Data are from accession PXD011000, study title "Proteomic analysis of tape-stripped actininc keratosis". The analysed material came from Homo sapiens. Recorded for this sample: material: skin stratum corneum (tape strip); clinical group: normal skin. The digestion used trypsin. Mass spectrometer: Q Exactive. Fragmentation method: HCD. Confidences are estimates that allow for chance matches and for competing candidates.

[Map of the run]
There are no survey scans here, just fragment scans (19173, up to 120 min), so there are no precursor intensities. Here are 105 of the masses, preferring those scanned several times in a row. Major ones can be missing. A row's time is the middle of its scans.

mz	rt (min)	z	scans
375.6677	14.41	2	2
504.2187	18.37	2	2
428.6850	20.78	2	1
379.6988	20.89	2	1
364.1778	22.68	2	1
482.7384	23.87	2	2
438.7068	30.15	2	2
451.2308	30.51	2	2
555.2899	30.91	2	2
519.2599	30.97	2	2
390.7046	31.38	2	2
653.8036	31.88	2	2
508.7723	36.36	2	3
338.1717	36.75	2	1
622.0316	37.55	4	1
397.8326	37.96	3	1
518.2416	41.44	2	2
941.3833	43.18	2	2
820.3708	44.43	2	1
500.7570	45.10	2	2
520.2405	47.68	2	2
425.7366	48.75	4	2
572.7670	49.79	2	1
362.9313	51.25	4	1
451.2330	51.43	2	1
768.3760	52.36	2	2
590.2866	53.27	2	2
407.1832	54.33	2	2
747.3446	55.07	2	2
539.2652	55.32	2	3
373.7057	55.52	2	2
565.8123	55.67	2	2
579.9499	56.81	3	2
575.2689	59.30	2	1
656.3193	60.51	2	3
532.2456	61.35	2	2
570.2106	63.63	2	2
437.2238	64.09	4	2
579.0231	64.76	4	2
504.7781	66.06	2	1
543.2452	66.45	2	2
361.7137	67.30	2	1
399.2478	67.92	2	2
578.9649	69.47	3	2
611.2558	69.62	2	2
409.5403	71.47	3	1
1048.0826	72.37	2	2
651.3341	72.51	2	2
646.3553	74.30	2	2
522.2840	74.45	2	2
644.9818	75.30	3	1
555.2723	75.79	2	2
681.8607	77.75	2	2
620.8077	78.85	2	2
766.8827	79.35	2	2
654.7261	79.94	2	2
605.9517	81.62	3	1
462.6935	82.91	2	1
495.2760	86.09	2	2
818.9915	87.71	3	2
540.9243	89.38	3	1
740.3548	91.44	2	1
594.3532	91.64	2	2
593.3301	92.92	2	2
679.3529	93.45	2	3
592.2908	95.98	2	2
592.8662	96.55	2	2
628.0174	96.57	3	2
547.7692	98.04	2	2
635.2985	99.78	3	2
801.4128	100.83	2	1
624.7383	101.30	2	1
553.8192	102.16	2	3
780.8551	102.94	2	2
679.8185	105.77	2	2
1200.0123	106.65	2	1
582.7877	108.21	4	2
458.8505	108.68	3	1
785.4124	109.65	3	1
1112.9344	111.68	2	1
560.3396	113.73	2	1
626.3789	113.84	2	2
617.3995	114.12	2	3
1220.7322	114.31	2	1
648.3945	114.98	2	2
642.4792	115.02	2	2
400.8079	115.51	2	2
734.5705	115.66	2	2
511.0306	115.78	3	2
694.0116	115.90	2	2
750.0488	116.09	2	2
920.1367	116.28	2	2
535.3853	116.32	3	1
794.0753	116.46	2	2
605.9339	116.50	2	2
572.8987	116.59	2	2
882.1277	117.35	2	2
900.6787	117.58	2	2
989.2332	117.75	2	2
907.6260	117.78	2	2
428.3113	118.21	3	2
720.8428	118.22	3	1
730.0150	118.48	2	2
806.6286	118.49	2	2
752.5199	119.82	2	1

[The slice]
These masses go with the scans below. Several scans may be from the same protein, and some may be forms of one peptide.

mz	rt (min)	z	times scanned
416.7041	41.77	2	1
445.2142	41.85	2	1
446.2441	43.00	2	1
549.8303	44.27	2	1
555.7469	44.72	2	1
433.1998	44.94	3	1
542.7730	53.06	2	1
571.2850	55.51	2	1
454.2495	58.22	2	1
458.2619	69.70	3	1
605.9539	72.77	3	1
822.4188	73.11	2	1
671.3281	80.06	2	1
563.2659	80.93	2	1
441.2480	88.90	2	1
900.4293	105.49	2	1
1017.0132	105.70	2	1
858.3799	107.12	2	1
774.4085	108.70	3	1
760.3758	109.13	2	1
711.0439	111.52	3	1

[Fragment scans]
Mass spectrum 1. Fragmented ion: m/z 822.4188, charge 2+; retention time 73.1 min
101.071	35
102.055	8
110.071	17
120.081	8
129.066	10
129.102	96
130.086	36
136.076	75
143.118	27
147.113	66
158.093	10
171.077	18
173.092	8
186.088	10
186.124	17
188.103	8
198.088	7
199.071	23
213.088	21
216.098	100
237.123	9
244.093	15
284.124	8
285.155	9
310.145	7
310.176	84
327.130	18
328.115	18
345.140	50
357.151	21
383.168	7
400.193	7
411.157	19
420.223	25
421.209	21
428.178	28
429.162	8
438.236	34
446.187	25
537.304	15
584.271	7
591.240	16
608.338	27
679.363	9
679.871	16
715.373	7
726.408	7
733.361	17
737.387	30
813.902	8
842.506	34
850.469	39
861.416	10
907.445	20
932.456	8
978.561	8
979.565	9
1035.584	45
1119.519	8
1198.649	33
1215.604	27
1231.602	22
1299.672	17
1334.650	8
Ions assigned: 216.098 is b2+, 129.102 is y1-H2O+, 310.176 is y2+, 136.076 is imm. Y, 147.113 is y1+, 345.140 is b3+, 1035.584 is y9+, 850.469 is y7+, 130.086 is y1-NH3+, 101.071 is imm. Q, 438.236 is y3+, 1198.649 is y10+, 737.387 is y6+, 428.178 is b4-H2O+, 608.338 is y5+, 446.187 is b4+, 420.223 is y3-H2O+, 199.071 is b2-NH3+, 421.209 is y3-NH3+, 907.445 is b8+, 328.115 is b3-NH3+, 327.130 is b3-H2O+, 186.124 is internal GK, 591.240 is b5-H2O+, 537.304 is y4+, 244.093 is internal NE, 979.565 is y8+ isotope, 188.103 is a2+, 102.055 is imm. E, 429.162 is b4-NH3+, 978.561 is y8+, 813.902 is p-NH3++, 1334.650 is b12+, 198.088 is b2-H2O+
Ranked matches:
1. TNETYGKLEAVQYK (prob. 99%)
Protein: Cystatin-A (CSTA, P01040)

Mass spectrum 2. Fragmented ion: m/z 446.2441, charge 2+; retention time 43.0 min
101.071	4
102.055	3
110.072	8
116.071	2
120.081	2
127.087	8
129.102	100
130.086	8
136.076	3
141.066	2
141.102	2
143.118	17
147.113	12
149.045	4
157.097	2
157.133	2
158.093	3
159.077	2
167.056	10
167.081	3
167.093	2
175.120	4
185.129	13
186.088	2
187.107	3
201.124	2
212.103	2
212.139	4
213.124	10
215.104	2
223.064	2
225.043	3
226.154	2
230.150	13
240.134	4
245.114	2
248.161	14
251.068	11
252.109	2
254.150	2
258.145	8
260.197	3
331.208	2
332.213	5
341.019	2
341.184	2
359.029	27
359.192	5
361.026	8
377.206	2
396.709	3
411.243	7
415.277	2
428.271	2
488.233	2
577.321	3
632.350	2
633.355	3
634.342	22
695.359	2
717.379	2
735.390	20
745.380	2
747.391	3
Ions assigned: 129.102 is a1+, 634.342 is y6+, 735.390 is y7+, 248.161 is y2+, 230.150 is a2+, 147.113 is y1+, 258.145 is b2+, 130.086 is y1-NH3+, 359.192 is y3-H2O+, 240.134 is b2-H2O+, 102.055 is imm. E, 577.321 is y5+, 141.066 is internal TG-H2O, 201.124 is internal SL, 745.380 is b7+, 717.379 is y7-H2O+, 377.206 is y3+, 157.097 is b1+, 159.077 is internal TG
Ranked matches:
1. [+57.0215]-VTGSLETK (prob. 85%)
2. anything else (prob. 15%)
Protein: Non-selective voltage-gated ion channel VDAC1 (VDAC1, P21796)

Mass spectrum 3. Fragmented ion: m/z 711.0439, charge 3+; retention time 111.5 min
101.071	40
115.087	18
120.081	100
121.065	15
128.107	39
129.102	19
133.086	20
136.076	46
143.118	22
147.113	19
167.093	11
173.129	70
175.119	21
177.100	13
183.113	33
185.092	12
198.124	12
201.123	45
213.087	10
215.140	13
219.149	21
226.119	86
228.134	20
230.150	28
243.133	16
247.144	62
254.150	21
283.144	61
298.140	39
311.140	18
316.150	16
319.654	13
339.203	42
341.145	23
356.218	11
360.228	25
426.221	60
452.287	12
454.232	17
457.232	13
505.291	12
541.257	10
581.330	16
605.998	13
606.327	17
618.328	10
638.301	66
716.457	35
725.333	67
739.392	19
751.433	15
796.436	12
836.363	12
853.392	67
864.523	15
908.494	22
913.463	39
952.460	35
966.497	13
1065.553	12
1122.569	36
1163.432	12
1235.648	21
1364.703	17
Ions assigned: 173.129 is a2+, 725.333 is y6+, 853.392 is y7+, 638.301 is y5+, 426.221 is y3+, 201.123 is b2+, 339.203 is internal PQL, 101.071 is imm. Q, 298.140 is b3-H2O+, 1122.569 is y10+, 952.460 is y8+, 183.113 is b2-H2O+, 341.145 is internal DPQ, 908.494 is y16++, 175.119 is y1+, 1235.648 is y11+, 739.392 is y13++, 311.140 is y5-NH3++, 606.327 is y16+++ isotope, 1364.703 is y12+, 454.232 is internal DPQL, 316.150 is b3+, 581.330 is internal PQLLE, 605.998 is y16+++, 319.654 is y5++, 1065.553 is y9+, 452.287 is internal PQLL, 836.363 is y7-NH3+, 356.218 is internal LLE, 541.257 is b5+, 618.328 is y11++
Ranked matches:
1. VTDPQLLELGLVQSPDGH[+57.0215]R (prob. 75%)
2. anything else (prob. 25%)
Protein: BPI fold-containing family A member 1 (BPIFA1, Q9NP55), if the peptide is right

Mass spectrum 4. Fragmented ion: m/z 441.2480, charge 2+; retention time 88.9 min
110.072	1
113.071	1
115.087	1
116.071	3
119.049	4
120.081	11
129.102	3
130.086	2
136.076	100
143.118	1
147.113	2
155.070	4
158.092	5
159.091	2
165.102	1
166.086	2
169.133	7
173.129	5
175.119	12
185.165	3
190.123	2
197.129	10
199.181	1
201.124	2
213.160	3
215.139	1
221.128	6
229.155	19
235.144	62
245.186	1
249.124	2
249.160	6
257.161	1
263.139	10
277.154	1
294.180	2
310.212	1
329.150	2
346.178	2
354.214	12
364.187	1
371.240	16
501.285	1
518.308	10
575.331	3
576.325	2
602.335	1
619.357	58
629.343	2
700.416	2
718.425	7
Ions assigned: 136.076 is imm. Y, 235.144 is a2+, 619.357 is y5+, 371.240 is y3+, 354.214 is y3-NH3+, 175.119 is y1+, 120.081 is imm. F, 263.139 is b2+, 518.308 is y4+, 197.129 is internal PV, 718.425 is y6+, 169.133 is internal PV-CO, 221.128 is internal TF-CO, 173.129 is internal VT-CO, 158.092 is y1-NH3+, 201.124 is internal VT, 346.178 is b3-H2O+, 249.124 is internal TF, 700.416 is y6-H2O+, 501.285 is y4-NH3+, 257.161 is y2-NH3+, 364.187 is b3+, 602.335 is y5-NH3+
Ranked matches:
1. YVTFPVR (prob. 99%)
Protein: Proteolipid protein 2 (PLP2, Q04941)

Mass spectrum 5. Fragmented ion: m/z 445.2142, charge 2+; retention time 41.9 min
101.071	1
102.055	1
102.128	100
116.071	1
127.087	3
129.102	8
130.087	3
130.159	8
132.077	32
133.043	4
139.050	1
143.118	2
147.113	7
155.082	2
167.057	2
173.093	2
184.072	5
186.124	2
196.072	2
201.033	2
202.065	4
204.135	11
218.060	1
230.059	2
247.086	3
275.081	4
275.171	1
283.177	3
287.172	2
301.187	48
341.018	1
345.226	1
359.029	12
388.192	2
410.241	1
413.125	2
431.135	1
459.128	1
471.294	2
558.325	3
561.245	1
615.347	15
Ions assigned: 301.187 is y3+, 615.347 is y7+, 204.135 is y2+, 129.102 is y1-H2O+, 147.113 is y1+, 133.043 is imm. C(cam), 275.081 is b2+, 130.087 is y1-NH3+, 247.086 is a2+, 558.325 is y6+, 283.177 is y3-H2O+, 471.294 is y5+, 186.124 is y2-H2O+, 388.192 is y8++
Ranked matches:
1. [+57.0215]-GC[+57.0215]GSGLPGK (prob. 90%)
Protein: Ly6/PLAUR domain-containing protein 3 (LYPD3, O95274)

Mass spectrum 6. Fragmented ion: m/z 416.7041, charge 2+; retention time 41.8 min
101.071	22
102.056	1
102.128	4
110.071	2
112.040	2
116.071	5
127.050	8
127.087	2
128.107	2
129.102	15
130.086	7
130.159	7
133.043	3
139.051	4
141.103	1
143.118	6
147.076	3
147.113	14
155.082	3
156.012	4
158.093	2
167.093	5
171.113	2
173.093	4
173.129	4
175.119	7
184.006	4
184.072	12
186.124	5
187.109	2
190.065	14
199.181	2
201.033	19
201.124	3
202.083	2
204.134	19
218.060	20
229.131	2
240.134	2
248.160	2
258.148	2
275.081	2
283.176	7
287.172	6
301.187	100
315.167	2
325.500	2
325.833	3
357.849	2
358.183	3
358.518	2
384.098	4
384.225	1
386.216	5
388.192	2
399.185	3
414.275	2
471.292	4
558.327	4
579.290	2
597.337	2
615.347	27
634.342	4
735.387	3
Relative to scan 5, the neutral mass is about 57.02 Da lighter. Recurring here: scan 5's y1+, y2+, y3+, y5+, y6+, y7+ and y8++. Shifted by that mass: that scan's b2+ to 218.060.
Ions assigned: 301.187 is y3+, 615.347 is y7+, 218.060 is b2+, 204.134 is y2+, 129.102 is y1-H2O+, 190.065 is a2+, 147.113 is y1+, 184.072 is internal GSG-H2O, 130.086 is y1-NH3+, 283.176 is y3-H2O+, 143.118 is internal GL-CO, 186.124 is y2-H2O+, 558.327 is y6+, 471.292 is y5+, 155.082 is internal PG, 133.043 is imm. C(cam), 388.192 is y8++, 315.167 is internal GSGL, 171.113 is internal GL, 597.337 is y7-H2O+, 127.087 is internal PG-CO, 240.134 is internal SGL-H2O, 258.148 is internal SGL, 414.275 is y4+, 202.083 is internal GSG, 187.109 is y2-NH3+, 275.081 is b3+
Ranked matches:
1. GC[+57.0215]GSGLPGK (prob. 99%)
Protein: Ly6/PLAUR domain-containing protein 3 (LYPD3, O95274)

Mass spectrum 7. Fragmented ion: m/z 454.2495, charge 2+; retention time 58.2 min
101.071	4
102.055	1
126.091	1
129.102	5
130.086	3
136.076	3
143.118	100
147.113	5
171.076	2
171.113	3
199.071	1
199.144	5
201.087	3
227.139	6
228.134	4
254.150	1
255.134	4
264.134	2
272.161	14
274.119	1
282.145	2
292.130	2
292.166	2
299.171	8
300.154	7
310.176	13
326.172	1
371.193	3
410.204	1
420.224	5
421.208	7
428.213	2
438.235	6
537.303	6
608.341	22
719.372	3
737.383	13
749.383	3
Against scan 1, this peptide measures about 736.34 Da lighter. Recurring here: scan 1's y1+, y2+, y3+, y4+, y5+ and y6+.
Ions assigned: 143.118 is a1+, 608.341 is y5+, 272.161 is a2+, 737.383 is y6+, 310.176 is y2+, 299.171 is internal AVQ, 300.154 is b2+, 421.208 is y3-NH3+, 537.303 is y4+, 438.235 is y3+, 147.113 is y1+, 129.102 is y1-H2O+, 420.224 is y3-H2O+, 101.071 is imm. Q, 228.134 is internal VQ, 371.193 is b3+, 136.076 is imm. Y, 719.372 is y6-H2O+, 130.086 is y1-NH3+, 201.087 is internal EA, 171.113 is b1+, 282.145 is b2-H2O+, 428.213 is internal EAVQ, 264.134 is internal QY-CO, 292.166 is y2-H2O+, 292.130 is internal QY, 102.055 is imm. E
Ranked matches:
1. [+57.0215]-LEAVQYK (prob. 85%)
2. anything else (prob. 15%)
Protein: Cystatin-A (CSTA, P01040)

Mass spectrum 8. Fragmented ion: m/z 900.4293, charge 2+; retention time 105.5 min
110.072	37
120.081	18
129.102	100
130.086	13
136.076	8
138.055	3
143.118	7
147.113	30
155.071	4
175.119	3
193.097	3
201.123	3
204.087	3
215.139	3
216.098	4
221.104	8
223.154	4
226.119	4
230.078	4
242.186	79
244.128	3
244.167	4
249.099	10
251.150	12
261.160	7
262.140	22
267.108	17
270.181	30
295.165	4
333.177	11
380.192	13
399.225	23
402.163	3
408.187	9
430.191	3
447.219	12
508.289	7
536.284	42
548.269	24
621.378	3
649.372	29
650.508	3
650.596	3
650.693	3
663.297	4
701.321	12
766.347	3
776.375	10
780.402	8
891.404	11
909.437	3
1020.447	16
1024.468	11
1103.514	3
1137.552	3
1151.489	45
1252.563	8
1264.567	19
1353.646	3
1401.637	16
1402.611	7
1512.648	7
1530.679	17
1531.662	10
Ions assigned: 129.102 is a1+, 242.186 is a2+, 1151.489 is y10+, 536.284 is b4+, 110.072 is imm. H, 270.181 is b2+, 147.113 is y1+, 649.372 is b5+, 548.269 is y5+, 399.225 is b3+, 262.140 is y2+, 1264.567 is y11+, 267.108 is internal EH, 1530.679 is y13+, 1020.447 is y9+, 1401.637 is y12+, 380.192 is internal IEH, 130.086 is y1-NH3+, 701.321 is y12++, 251.150 is internal HI, 447.219 is y4+, 891.404 is y8+, 1024.468 is b8+, 333.177 is y3+, 776.375 is y7+, 249.099 is internal EH-H2O, 780.402 is b6+, 1252.563 is b10+, 1512.648 is y13-H2O+, 508.289 is a4+, 216.098 is internal TN, 663.297 is y6+, 223.154 is internal HI-CO, 909.437 is b7+, 1353.646 is b11+, 430.191 is y4-NH3+, 402.163 is internal DTNA, 1137.552 is b9+, 244.128 is y2-H2O+
Ranked matches:
1. [+57.0215]-VIEHIMEDLDTNADK (prob. 70%)
2. anything else (prob. 30%)
Protein: Protein S100-A9 (S100A9, P06702), if the peptide is right

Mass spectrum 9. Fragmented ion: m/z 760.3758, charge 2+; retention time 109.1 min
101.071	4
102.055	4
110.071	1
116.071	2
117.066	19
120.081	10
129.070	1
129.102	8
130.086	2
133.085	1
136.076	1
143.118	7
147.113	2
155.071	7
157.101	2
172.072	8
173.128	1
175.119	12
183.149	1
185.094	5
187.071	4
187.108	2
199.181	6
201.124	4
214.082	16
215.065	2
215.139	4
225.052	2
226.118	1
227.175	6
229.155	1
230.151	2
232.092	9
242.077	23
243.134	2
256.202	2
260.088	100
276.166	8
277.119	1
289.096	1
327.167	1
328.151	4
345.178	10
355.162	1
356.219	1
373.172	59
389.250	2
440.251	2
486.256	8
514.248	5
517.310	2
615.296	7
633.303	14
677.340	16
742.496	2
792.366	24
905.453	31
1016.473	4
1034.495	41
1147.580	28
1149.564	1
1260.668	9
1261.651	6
Ions assigned: 260.088 is b2+, 373.172 is b3+, 1034.495 is y8+, 905.453 is y7+, 1147.580 is y9+, 792.366 is y6+, 242.077 is b2-H2O+, 117.066 is a1+, 677.340 is y5+, 175.119 is y1+, 345.178 is a3+, 232.092 is a2+, 1260.668 is y10+, 486.256 is b4+, 276.166 is y2+, 615.296 is b5+, 227.175 is internal LL, 199.181 is internal LL-CO, 215.139 is internal LT, 101.071 is imm. Q, 102.055 is imm. E, 243.134 is internal LE, 517.310 is y4+, 389.250 is y3+, 356.219 is internal LLE, 355.162 is b3-H2O+, 289.096 is internal C[+57.0215]Q
Ranked matches:
1. [+57.0215]-SDLLELDC[+57.0215]QLTR (prob. 70%)
2. anything else (prob. 30%)
Protein: Lysophospholipase D GDPD3 (GDPD3, Q7L5L3), if the peptide is right

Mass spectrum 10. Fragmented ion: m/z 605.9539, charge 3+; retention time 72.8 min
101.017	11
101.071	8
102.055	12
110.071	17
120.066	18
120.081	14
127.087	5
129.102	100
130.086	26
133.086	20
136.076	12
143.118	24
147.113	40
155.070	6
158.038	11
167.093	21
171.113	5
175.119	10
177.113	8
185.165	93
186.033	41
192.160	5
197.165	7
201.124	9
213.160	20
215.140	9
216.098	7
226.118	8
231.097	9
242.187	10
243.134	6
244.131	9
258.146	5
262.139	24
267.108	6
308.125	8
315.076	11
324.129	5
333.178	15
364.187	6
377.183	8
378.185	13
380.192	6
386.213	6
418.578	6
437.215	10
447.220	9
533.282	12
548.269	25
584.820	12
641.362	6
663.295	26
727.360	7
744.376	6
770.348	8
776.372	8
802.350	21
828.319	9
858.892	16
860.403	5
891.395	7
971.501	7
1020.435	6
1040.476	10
Ions assigned: 129.102 is y1-H2O+, 185.165 is a2+, 147.113 is y1+, 130.086 is y1-NH3+, 663.295 is y6+, 548.269 is y5+, 262.139 is y2+, 802.350 is y13++, 167.093 is y3++, 213.160 is b2+, 110.071 is imm. H, 858.892 is y14++, 333.178 is y3+, 102.055 is imm. E, 1040.476 is b8+, 437.215 is internal IEH[+57.0215], 244.131 is y2-H2O+, 447.220 is y4+, 215.140 is internal IE-CO, 776.372 is y7+, 770.348 is y13-CH4SO++, 216.098 is internal TN, 891.395 is y8+, 243.134 is internal IE, 324.129 is internal EH[+57.0215]
Ranked matches:
1. VIEH[+57.0215]IM[+15.9949]EDLDTNADK (prob. 55%)
2. VIE[+57.0215]HIM[+15.9949]EDLDTNADK (prob. 15%)
3. VIEHIM[+15.9949]E[+57.0215]DLDTNADK (prob. 5%)
4. anything else (prob. 25%)
Protein: Protein S100-A9 (S100A9, P06702), if the peptide is right

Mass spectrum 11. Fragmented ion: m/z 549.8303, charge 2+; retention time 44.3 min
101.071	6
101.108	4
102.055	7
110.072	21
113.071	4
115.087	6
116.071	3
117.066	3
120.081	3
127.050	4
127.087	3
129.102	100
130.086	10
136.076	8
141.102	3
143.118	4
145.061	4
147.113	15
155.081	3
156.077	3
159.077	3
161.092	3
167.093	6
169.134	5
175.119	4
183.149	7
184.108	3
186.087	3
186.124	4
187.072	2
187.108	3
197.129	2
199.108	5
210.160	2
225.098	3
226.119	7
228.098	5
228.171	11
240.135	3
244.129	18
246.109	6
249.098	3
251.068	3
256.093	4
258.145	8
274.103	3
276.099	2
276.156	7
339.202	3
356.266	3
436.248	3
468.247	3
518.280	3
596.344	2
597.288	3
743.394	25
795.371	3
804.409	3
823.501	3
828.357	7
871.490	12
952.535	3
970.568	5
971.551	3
Ions assigned: 129.102 is y1-H2O+, 743.394 is y6+, 147.113 is y1+, 871.490 is y7+, 228.171 is b2+, 130.086 is y1-NH3+, 258.145 is y2-H2O+, 102.055 is imm. E, 276.156 is y2+, 101.071 is imm. Q, 101.108 is a1+, 518.280 is y4+, 436.248 is y7++, 468.247 is internal PQLE, 339.202 is internal PQL, 356.266 is b3+, 597.288 is internal PQLEE, 823.501 is b7+, 210.160 is b2-H2O+
Ranked matches:
1. KVKPQLEEK (prob. 99%)
Protein: Cystatin-A (CSTA, P01040)

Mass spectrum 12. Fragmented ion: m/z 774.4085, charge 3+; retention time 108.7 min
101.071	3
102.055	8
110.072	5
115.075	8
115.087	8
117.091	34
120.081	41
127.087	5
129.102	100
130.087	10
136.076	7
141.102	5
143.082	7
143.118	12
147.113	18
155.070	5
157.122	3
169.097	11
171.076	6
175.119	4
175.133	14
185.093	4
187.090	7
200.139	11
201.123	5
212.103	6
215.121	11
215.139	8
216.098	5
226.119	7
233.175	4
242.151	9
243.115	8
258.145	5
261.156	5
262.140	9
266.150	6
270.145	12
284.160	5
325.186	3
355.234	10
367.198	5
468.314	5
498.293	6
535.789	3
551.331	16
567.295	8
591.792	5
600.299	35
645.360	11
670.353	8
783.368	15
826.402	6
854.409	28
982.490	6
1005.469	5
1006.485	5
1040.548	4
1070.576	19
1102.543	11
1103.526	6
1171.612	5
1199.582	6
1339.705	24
Ions assigned: 129.102 is y1-H2O+, 854.409 is b9+, 1339.705 is y12+, 1070.576 is y9+, 147.113 is y1+, 783.368 is b8+, 270.145 is internal PAT, 130.087 is y1-NH3+, 262.140 is y2+, 243.115 is b2-H2O+, 102.055 is imm. E, 670.353 is y12++, 567.295 is b6-H2O+, 982.490 is b10+, 212.103 is internal PGG, 1171.612 is y10+, 367.198 is internal PATP, 101.071 is imm. Q, 325.186 is internal IPGG, 535.789 is y9++
Ranked matches:
1. M[+15.9949]IPGGLS[-18.0106]EAKPATPEIQEIVDK (prob. 20%)
2. M[+15.9949]IPGGLSE[-18.0106]AKPATPEIQEIVDK (prob. 10%)
3. anything else (prob. 70%)
Protein: Cystatin-A (CSTA, P01040), if the peptide is right

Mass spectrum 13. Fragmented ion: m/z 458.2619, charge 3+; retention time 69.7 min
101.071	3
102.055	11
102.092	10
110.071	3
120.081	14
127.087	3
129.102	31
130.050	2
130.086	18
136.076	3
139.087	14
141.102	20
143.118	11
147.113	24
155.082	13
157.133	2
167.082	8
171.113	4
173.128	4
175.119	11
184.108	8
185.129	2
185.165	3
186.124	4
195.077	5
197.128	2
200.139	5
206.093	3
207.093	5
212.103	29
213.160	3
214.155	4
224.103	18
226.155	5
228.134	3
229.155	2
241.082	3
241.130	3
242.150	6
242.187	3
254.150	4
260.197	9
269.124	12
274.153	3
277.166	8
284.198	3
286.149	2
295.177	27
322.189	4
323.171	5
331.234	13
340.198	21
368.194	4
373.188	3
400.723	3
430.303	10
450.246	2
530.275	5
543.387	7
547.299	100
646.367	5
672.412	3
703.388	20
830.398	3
Ions assigned: 129.102 is y1-H2O+, 147.113 is y1+, 130.086 is y1-NH3+, 331.234 is y3+, 102.055 is imm. E, 430.303 is y4+, 260.197 is y2+, 543.387 is y5+, 186.124 is b1+, 242.187 is y2-H2O+
Ranked matches:
1. [+57.0215]-KKEEEELVALK (prob. 50%)
2. anything else (prob. 50%)
Protein: Troponin T, fast skeletal muscle (TNNT3, P45378) (or a close relative), if the peptide is right

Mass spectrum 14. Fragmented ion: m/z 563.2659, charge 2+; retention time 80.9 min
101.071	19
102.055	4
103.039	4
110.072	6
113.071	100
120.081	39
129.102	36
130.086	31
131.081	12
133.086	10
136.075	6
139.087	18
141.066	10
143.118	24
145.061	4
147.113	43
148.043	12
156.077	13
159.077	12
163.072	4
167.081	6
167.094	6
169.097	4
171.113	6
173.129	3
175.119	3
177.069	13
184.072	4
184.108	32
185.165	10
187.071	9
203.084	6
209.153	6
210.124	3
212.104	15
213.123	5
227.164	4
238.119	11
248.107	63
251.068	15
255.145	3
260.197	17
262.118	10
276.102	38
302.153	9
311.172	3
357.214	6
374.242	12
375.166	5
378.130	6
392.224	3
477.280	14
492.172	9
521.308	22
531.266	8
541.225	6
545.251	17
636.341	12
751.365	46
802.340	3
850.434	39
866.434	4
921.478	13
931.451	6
Ions assigned: 248.107 is a2+, 751.365 is y6+, 147.113 is y1+, 850.434 is y7+, 120.081 is imm. F, 276.102 is b2+, 129.102 is y1-H2O+, 130.086 is y1-NH3+, 143.118 is internal AV-CO, 521.308 is y4+, 260.197 is y2+, 212.104 is b2-CH4SO+, 921.478 is y8+, 177.069 is a1+, 374.242 is y3+, 636.341 is y5+, 262.118 is internal FN, 492.172 is internal DDFN, 531.266 is p-CH4SO++, 171.113 is internal AV, 378.130 is internal DDF, 357.214 is y3-NH3+, 541.225 is b5-CH4SO+, 375.166 is b3+, 311.172 is b3-CH4SO+, 802.340 is b7-CH4SO+
Ranked matches:
1. [+57.0215]-M[+15.9949]AVDDFNLK (prob. 90%)
Protein: Keratin, type I cytoskeletal 23 (KRT23, Q9C075) (or a close relative)

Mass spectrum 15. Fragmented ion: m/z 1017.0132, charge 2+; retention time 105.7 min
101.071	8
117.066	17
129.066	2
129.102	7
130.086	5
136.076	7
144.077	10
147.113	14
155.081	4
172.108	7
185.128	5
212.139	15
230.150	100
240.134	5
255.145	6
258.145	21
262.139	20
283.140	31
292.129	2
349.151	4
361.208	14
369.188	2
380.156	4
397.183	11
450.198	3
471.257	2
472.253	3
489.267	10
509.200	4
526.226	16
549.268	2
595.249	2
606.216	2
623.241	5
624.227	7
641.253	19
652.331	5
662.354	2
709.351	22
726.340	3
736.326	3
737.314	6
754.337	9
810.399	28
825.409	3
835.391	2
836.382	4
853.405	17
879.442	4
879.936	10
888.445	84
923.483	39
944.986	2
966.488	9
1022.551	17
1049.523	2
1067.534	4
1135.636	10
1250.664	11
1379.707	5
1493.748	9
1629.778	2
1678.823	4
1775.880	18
Ions assigned: 230.150 is a2+, 888.445 is y16++, 923.483 is y8+, 283.140 is internal PGQ, 810.399 is y7+, 709.351 is y6+, 258.145 is b2+, 262.139 is y2+, 641.253 is internal PGQNED, 1775.880 is y16+, 1022.551 is y9+, 117.066 is a1+, 526.226 is internal PGQNE, 147.113 is y1+, 361.208 is y3+, 397.183 is internal PGQN, 1250.664 is y11+, 489.267 is y4+, 1135.636 is y10+, 879.936 is y16-NH3++, 1493.748 is y13+, 101.071 is imm. Q, 129.102 is y1-H2O+, 136.076 is imm. Y, 1379.707 is y12+, 240.134 is b2-H2O+, 130.086 is y1-NH3+, 652.331 is y5+, 155.081 is internal PG, 879.442 is y16-H2O++, 1678.823 is y15+, 349.151 is internal GYQ, 450.198 is internal TGYQ, 944.986 is y17++, 471.257 is y4-H2O+, 292.129 is internal YQ
Ranked matches:
1. [+57.0215]-SLPGQNEDLVLTGYQVDK (prob. 80%)
2. anything else (prob. 20%)
Protein: Cystatin-A (CSTA, P01040), if the peptide is right

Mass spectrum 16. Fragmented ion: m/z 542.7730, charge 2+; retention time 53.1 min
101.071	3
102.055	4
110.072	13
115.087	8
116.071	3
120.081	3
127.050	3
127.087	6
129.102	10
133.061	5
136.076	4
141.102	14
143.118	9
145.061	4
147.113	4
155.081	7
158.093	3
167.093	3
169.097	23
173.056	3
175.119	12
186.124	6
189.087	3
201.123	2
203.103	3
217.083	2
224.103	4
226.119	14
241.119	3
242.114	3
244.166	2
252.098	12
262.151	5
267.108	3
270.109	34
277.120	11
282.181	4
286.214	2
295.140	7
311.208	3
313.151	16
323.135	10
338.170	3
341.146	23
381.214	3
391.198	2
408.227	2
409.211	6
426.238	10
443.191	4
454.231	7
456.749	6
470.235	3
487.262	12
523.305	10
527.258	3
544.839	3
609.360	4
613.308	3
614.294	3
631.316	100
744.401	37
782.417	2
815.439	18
Ions assigned: 631.316 is y6+, 744.401 is y7+, 270.109 is b3+, 341.146 is b4+, 169.097 is internal PA, 815.439 is y8+, 313.151 is a4+, 141.102 is internal PA-CO, 226.119 is internal PQ, 252.098 is b3-H2O+, 175.119 is y1+, 487.262 is y4+, 426.238 is a5+, 323.135 is b4-H2O+, 155.081 is internal GP, 454.231 is b5+, 456.749 is y9++, 127.087 is internal GP-CO, 262.151 is y2+, 145.061 is a2+, 282.181 is internal PAL, 101.071 is imm. Q, 613.308 is y6-H2O+, 614.294 is y6-NH3+, 470.235 is y4-NH3+, 527.258 is y5-NH3+, 158.093 is y1-NH3+, 173.056 is b2+, 242.114 is a3+, 408.227 is y8++, 201.123 is internal LS
Ranked matches:
1. DGPALSGPQSR (prob. 99%)
Protein: Thymidine phosphorylase (TYMP, P19971)

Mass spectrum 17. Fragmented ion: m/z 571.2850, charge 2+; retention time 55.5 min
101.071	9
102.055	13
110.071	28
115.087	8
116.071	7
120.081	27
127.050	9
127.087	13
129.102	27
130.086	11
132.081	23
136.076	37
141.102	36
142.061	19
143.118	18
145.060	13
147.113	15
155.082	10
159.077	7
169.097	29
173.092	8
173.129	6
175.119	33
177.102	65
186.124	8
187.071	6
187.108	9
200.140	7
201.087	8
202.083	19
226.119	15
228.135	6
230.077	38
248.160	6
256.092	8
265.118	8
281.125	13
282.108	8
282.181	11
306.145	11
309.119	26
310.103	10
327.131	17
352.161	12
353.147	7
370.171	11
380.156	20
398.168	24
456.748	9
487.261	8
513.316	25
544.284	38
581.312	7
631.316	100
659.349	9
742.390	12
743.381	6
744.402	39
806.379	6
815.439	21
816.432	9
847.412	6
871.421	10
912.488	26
Compared with scan 16, this peptide measures about 57.02 Da heavier. Recurring here: that scan's y1+, y4+, y6+, y7+, y8+ and y9++. Moved by the same mass: scan 16's b2+ to 230.077, b3+ to 327.131, b4+ to 398.168.
Ions assigned: 631.316 is y6+, 744.402 is y7+, 230.077 is b2+, 544.284 is y5+, 175.119 is y1+, 309.119 is b3-H2O+, 912.488 is y9+, 398.168 is b4+, 815.439 is y8+, 380.156 is b4-H2O+, 202.083 is a2+, 327.131 is b3+, 226.119 is internal GPA, 145.060 is a1+, 370.171 is a4+, 282.181 is internal PAL, 101.071 is imm. Q, 456.748 is y9++, 487.261 is y4+
Ranked matches:
1. [+57.0215]-DGPALSGPQSR (prob. 55%)
2. D[+57.0215]GPALSGPQSR (prob. 10%)
3. anything else (prob. 35%)
Protein: Thymidine phosphorylase (TYMP, P19971), if the peptide is right

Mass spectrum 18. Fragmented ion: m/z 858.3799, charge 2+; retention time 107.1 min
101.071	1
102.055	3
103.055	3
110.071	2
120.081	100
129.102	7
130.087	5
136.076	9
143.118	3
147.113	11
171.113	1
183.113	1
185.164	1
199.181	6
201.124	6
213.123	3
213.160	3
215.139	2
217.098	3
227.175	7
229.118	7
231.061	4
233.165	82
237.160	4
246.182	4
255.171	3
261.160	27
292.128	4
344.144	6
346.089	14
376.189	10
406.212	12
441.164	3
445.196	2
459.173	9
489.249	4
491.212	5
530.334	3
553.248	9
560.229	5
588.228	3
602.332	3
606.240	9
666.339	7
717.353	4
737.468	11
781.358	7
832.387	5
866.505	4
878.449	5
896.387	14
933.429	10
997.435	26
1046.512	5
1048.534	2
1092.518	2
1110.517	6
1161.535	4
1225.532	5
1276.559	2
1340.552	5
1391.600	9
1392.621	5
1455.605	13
Ions assigned: 120.081 is imm. F, 233.165 is a2+, 261.160 is b2+, 997.435 is y8+, 346.089 is internal DDD, 896.387 is y7+, 1455.605 is y12+, 406.212 is y3+, 147.113 is y1+, 933.429 is y8-CH4SO+, 376.189 is b3+, 553.248 is y4+, 1391.600 is y12-CH4SO+, 606.240 is b5+, 459.173 is internal LDDD, 229.118 is internal LD, 129.102 is y1-H2O+, 781.358 is y6+, 666.339 is y5+, 344.144 is internal LDD, 201.124 is internal LD-CO, 1110.517 is y9+, 832.387 is y7-CH4SO+, 130.087 is y1-NH3+, 491.212 is b4+, 246.182 is y2+, 489.249 is y4-CH4SO+, 231.061 is internal DD, 602.332 is y5-CH4SO+, 588.228 is b5-H2O+, 445.196 is internal DDLT, 1092.518 is y9-H2O+, 215.139 is internal LT
Ranked matches:
1. FLDDDLTDDIM[+15.9949]C[+57.0215]VK (prob. 99%)
Protein: Alpha-lactalbumin (LALBA, P00711, Bos taurus), a common contaminant

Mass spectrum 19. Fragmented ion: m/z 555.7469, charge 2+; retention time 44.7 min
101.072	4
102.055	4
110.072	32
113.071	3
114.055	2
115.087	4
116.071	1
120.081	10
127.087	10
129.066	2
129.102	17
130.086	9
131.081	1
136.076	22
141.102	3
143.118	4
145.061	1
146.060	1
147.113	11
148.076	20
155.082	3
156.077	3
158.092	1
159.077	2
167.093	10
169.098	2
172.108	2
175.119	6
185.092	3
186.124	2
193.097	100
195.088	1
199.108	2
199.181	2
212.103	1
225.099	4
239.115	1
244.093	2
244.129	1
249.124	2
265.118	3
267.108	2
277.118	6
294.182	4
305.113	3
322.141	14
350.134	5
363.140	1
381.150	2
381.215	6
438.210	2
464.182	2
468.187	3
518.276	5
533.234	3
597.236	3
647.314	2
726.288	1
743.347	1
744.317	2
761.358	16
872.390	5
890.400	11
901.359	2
Ions assigned: 193.097 is a1+, 110.072 is imm. H, 136.076 is imm. Y, 129.102 is y1-H2O+, 761.358 is y6+, 322.141 is a2+, 147.113 is y1+, 890.400 is y7+, 120.081 is imm. F, 130.086 is y1-NH3+, 381.215 is y3+, 350.134 is b2+, 518.276 is y4+, 872.390 is y7-H2O+, 225.099 is internal HS, 102.055 is imm. E, 294.182 is y2+, 468.187 is internal NEHS, 744.317 is y6-NH3+, 244.093 is internal EN, 381.150 is internal NEH, 647.314 is y5+, 464.182 is b3+, 267.108 is internal EH, 239.115 is internal EH-CO, 743.347 is y6-H2O+, 363.140 is internal NEH-H2O
Ranked matches:
1. [+57.0215]-YENEHSFK (prob. 85%)
2. anything else (prob. 15%)
Protein: Keratin, type I cytoskeletal 23 (KRT23, Q9C075) (or a close relative)

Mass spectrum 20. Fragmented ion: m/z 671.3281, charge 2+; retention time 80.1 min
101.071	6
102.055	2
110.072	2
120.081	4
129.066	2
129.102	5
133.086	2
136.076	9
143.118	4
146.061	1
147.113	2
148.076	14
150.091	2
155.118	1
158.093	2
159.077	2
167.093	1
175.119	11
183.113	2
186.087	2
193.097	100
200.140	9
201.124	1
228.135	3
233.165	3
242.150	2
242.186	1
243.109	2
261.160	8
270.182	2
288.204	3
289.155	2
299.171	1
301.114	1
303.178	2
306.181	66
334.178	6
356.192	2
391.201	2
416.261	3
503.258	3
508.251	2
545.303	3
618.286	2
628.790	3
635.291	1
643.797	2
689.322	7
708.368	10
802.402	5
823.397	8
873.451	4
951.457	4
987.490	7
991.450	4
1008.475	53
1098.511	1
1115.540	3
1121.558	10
Ions assigned: 193.097 is a1+, 306.181 is a2+, 1008.475 is y8+, 175.119 is y1+, 1121.558 is y9+, 708.368 is y5+, 136.076 is imm. Y, 823.397 is y6+, 101.071 is imm. Q, 334.178 is b2+, 951.457 is y7+, 991.450 is y8-NH3+, 416.261 is y3+, 288.204 is y2+, 545.303 is y4+, 242.150 is internal QL, 158.093 is y1-NH3+, 102.055 is imm. E, 186.087 is internal GQ, 391.201 is b3+, 301.114 is internal GQD, 299.171 is internal LGQ
Ranked matches:
1. [+57.0215]-YLGQDYEQLR (prob. 85%)
2. anything else (prob. 15%)
Protein: Calpain-1 catalytic subunit (CAPN1, P07384)

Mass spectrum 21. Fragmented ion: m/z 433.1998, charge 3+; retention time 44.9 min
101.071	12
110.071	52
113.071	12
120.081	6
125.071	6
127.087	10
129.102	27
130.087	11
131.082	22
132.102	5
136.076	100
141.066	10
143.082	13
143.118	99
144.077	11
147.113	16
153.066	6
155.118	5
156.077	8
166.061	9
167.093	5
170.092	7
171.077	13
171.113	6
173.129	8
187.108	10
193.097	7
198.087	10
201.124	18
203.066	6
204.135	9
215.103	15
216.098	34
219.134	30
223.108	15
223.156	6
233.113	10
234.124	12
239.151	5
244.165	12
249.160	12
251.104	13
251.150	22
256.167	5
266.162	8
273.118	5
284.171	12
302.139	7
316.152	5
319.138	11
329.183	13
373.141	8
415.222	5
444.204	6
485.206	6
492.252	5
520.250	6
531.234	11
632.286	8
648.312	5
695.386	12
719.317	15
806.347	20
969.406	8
Ions assigned: 136.076 is imm. Y, 110.071 is imm. H, 216.098 is b2+, 129.102 is y1-H2O+, 131.082 is a1+, 806.347 is y7+, 147.113 is y1+, 719.317 is y6+, 329.183 is b3+, 284.171 is y2+, 130.087 is y1-NH3+, 531.234 is y4+, 198.087 is b2-H2O+, 632.286 is y5+, 266.162 is y2-H2O+, 969.406 is y8+, 444.204 is y3+, 485.206 is y8++, 492.252 is b4+
Ranked matches:
1. [+57.0215]-TGIYSSTSC[+57.0215]HK (prob. 70%)
2. anything else (prob. 30%)
Protein: Pro-cathepsin H (CTSH, P09668), if the peptide is right

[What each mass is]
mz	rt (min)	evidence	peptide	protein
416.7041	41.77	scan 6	GC[+57.0215]GSGLPGK	LYPD3
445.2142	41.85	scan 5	[+57.0215]-GC[+57.0215]GSGLPGK	LYPD3
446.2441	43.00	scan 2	[+57.0215]-VTGSLETK	VDAC1
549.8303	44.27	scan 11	KVKPQLEEK	CSTA
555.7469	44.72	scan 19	[+57.0215]-YENEHSFK	KRT23 (or a close relative)
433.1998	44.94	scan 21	[+57.0215]-TGIYSSTSC[+57.0215]HK (uncertain)	CTSH, if the peptide is right
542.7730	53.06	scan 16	DGPALSGPQSR	TYMP
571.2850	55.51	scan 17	[+57.0215]-DGPALSGPQSR (uncertain)	TYMP, if the peptide is right
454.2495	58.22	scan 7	[+57.0215]-LEAVQYK	CSTA
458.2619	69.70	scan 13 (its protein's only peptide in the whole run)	[+57.0215]-KKEEEELVALK (uncertain)	TNNT3 (or a close relative), if the peptide is right (rests on one peptide)
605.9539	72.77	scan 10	VIEH[+57.0215]IM[+15.9949]EDLDTNADK (uncertain)	S100A9, if the peptide is right
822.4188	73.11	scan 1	TNETYGKLEAVQYK	CSTA
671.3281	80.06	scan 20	[+57.0215]-YLGQDYEQLR	CAPN1
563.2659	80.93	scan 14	[+57.0215]-M[+15.9949]AVDDFNLK	KRT23 (or a close relative)
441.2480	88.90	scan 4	YVTFPVR	PLP2
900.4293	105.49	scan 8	[+57.0215]-VIEHIMEDLDTNADK (uncertain)	S100A9, if the peptide is right
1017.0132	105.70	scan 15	[+57.0215]-SLPGQNEDLVLTGYQVDK (uncertain)	CSTA, if the peptide is right
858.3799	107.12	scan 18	FLDDDLTDDIM[+15.9949]C[+57.0215]VK	LALBA of Bos taurus, a contaminant
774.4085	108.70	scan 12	M[+15.9949]IPGGLS[-18.0106]EAKPATPEIQEIVDK (only a guess)	CSTA, if the peptide is right
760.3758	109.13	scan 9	[+57.0215]-SDLLELDC[+57.0215]QLTR (uncertain)	GDPD3, if the peptide is right
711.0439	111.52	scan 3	VTDPQLLELGLVQSPDGH[+57.0215]R (uncertain)	BPIFA1, if the peptide is right

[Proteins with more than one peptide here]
- Scans 1, 7 and 11: 3 peptides of Cystatin-A (CSTA, P01040). These scans cover residues 22-44 of its 98 residues. Scans 12 and 15 may belong here too.
- Scans 14 and 19: 2 peptides of Keratin, type I cytoskeletal 23 (KRT23, Q9C075). These scans cover residues 152-168 of its 422 residues.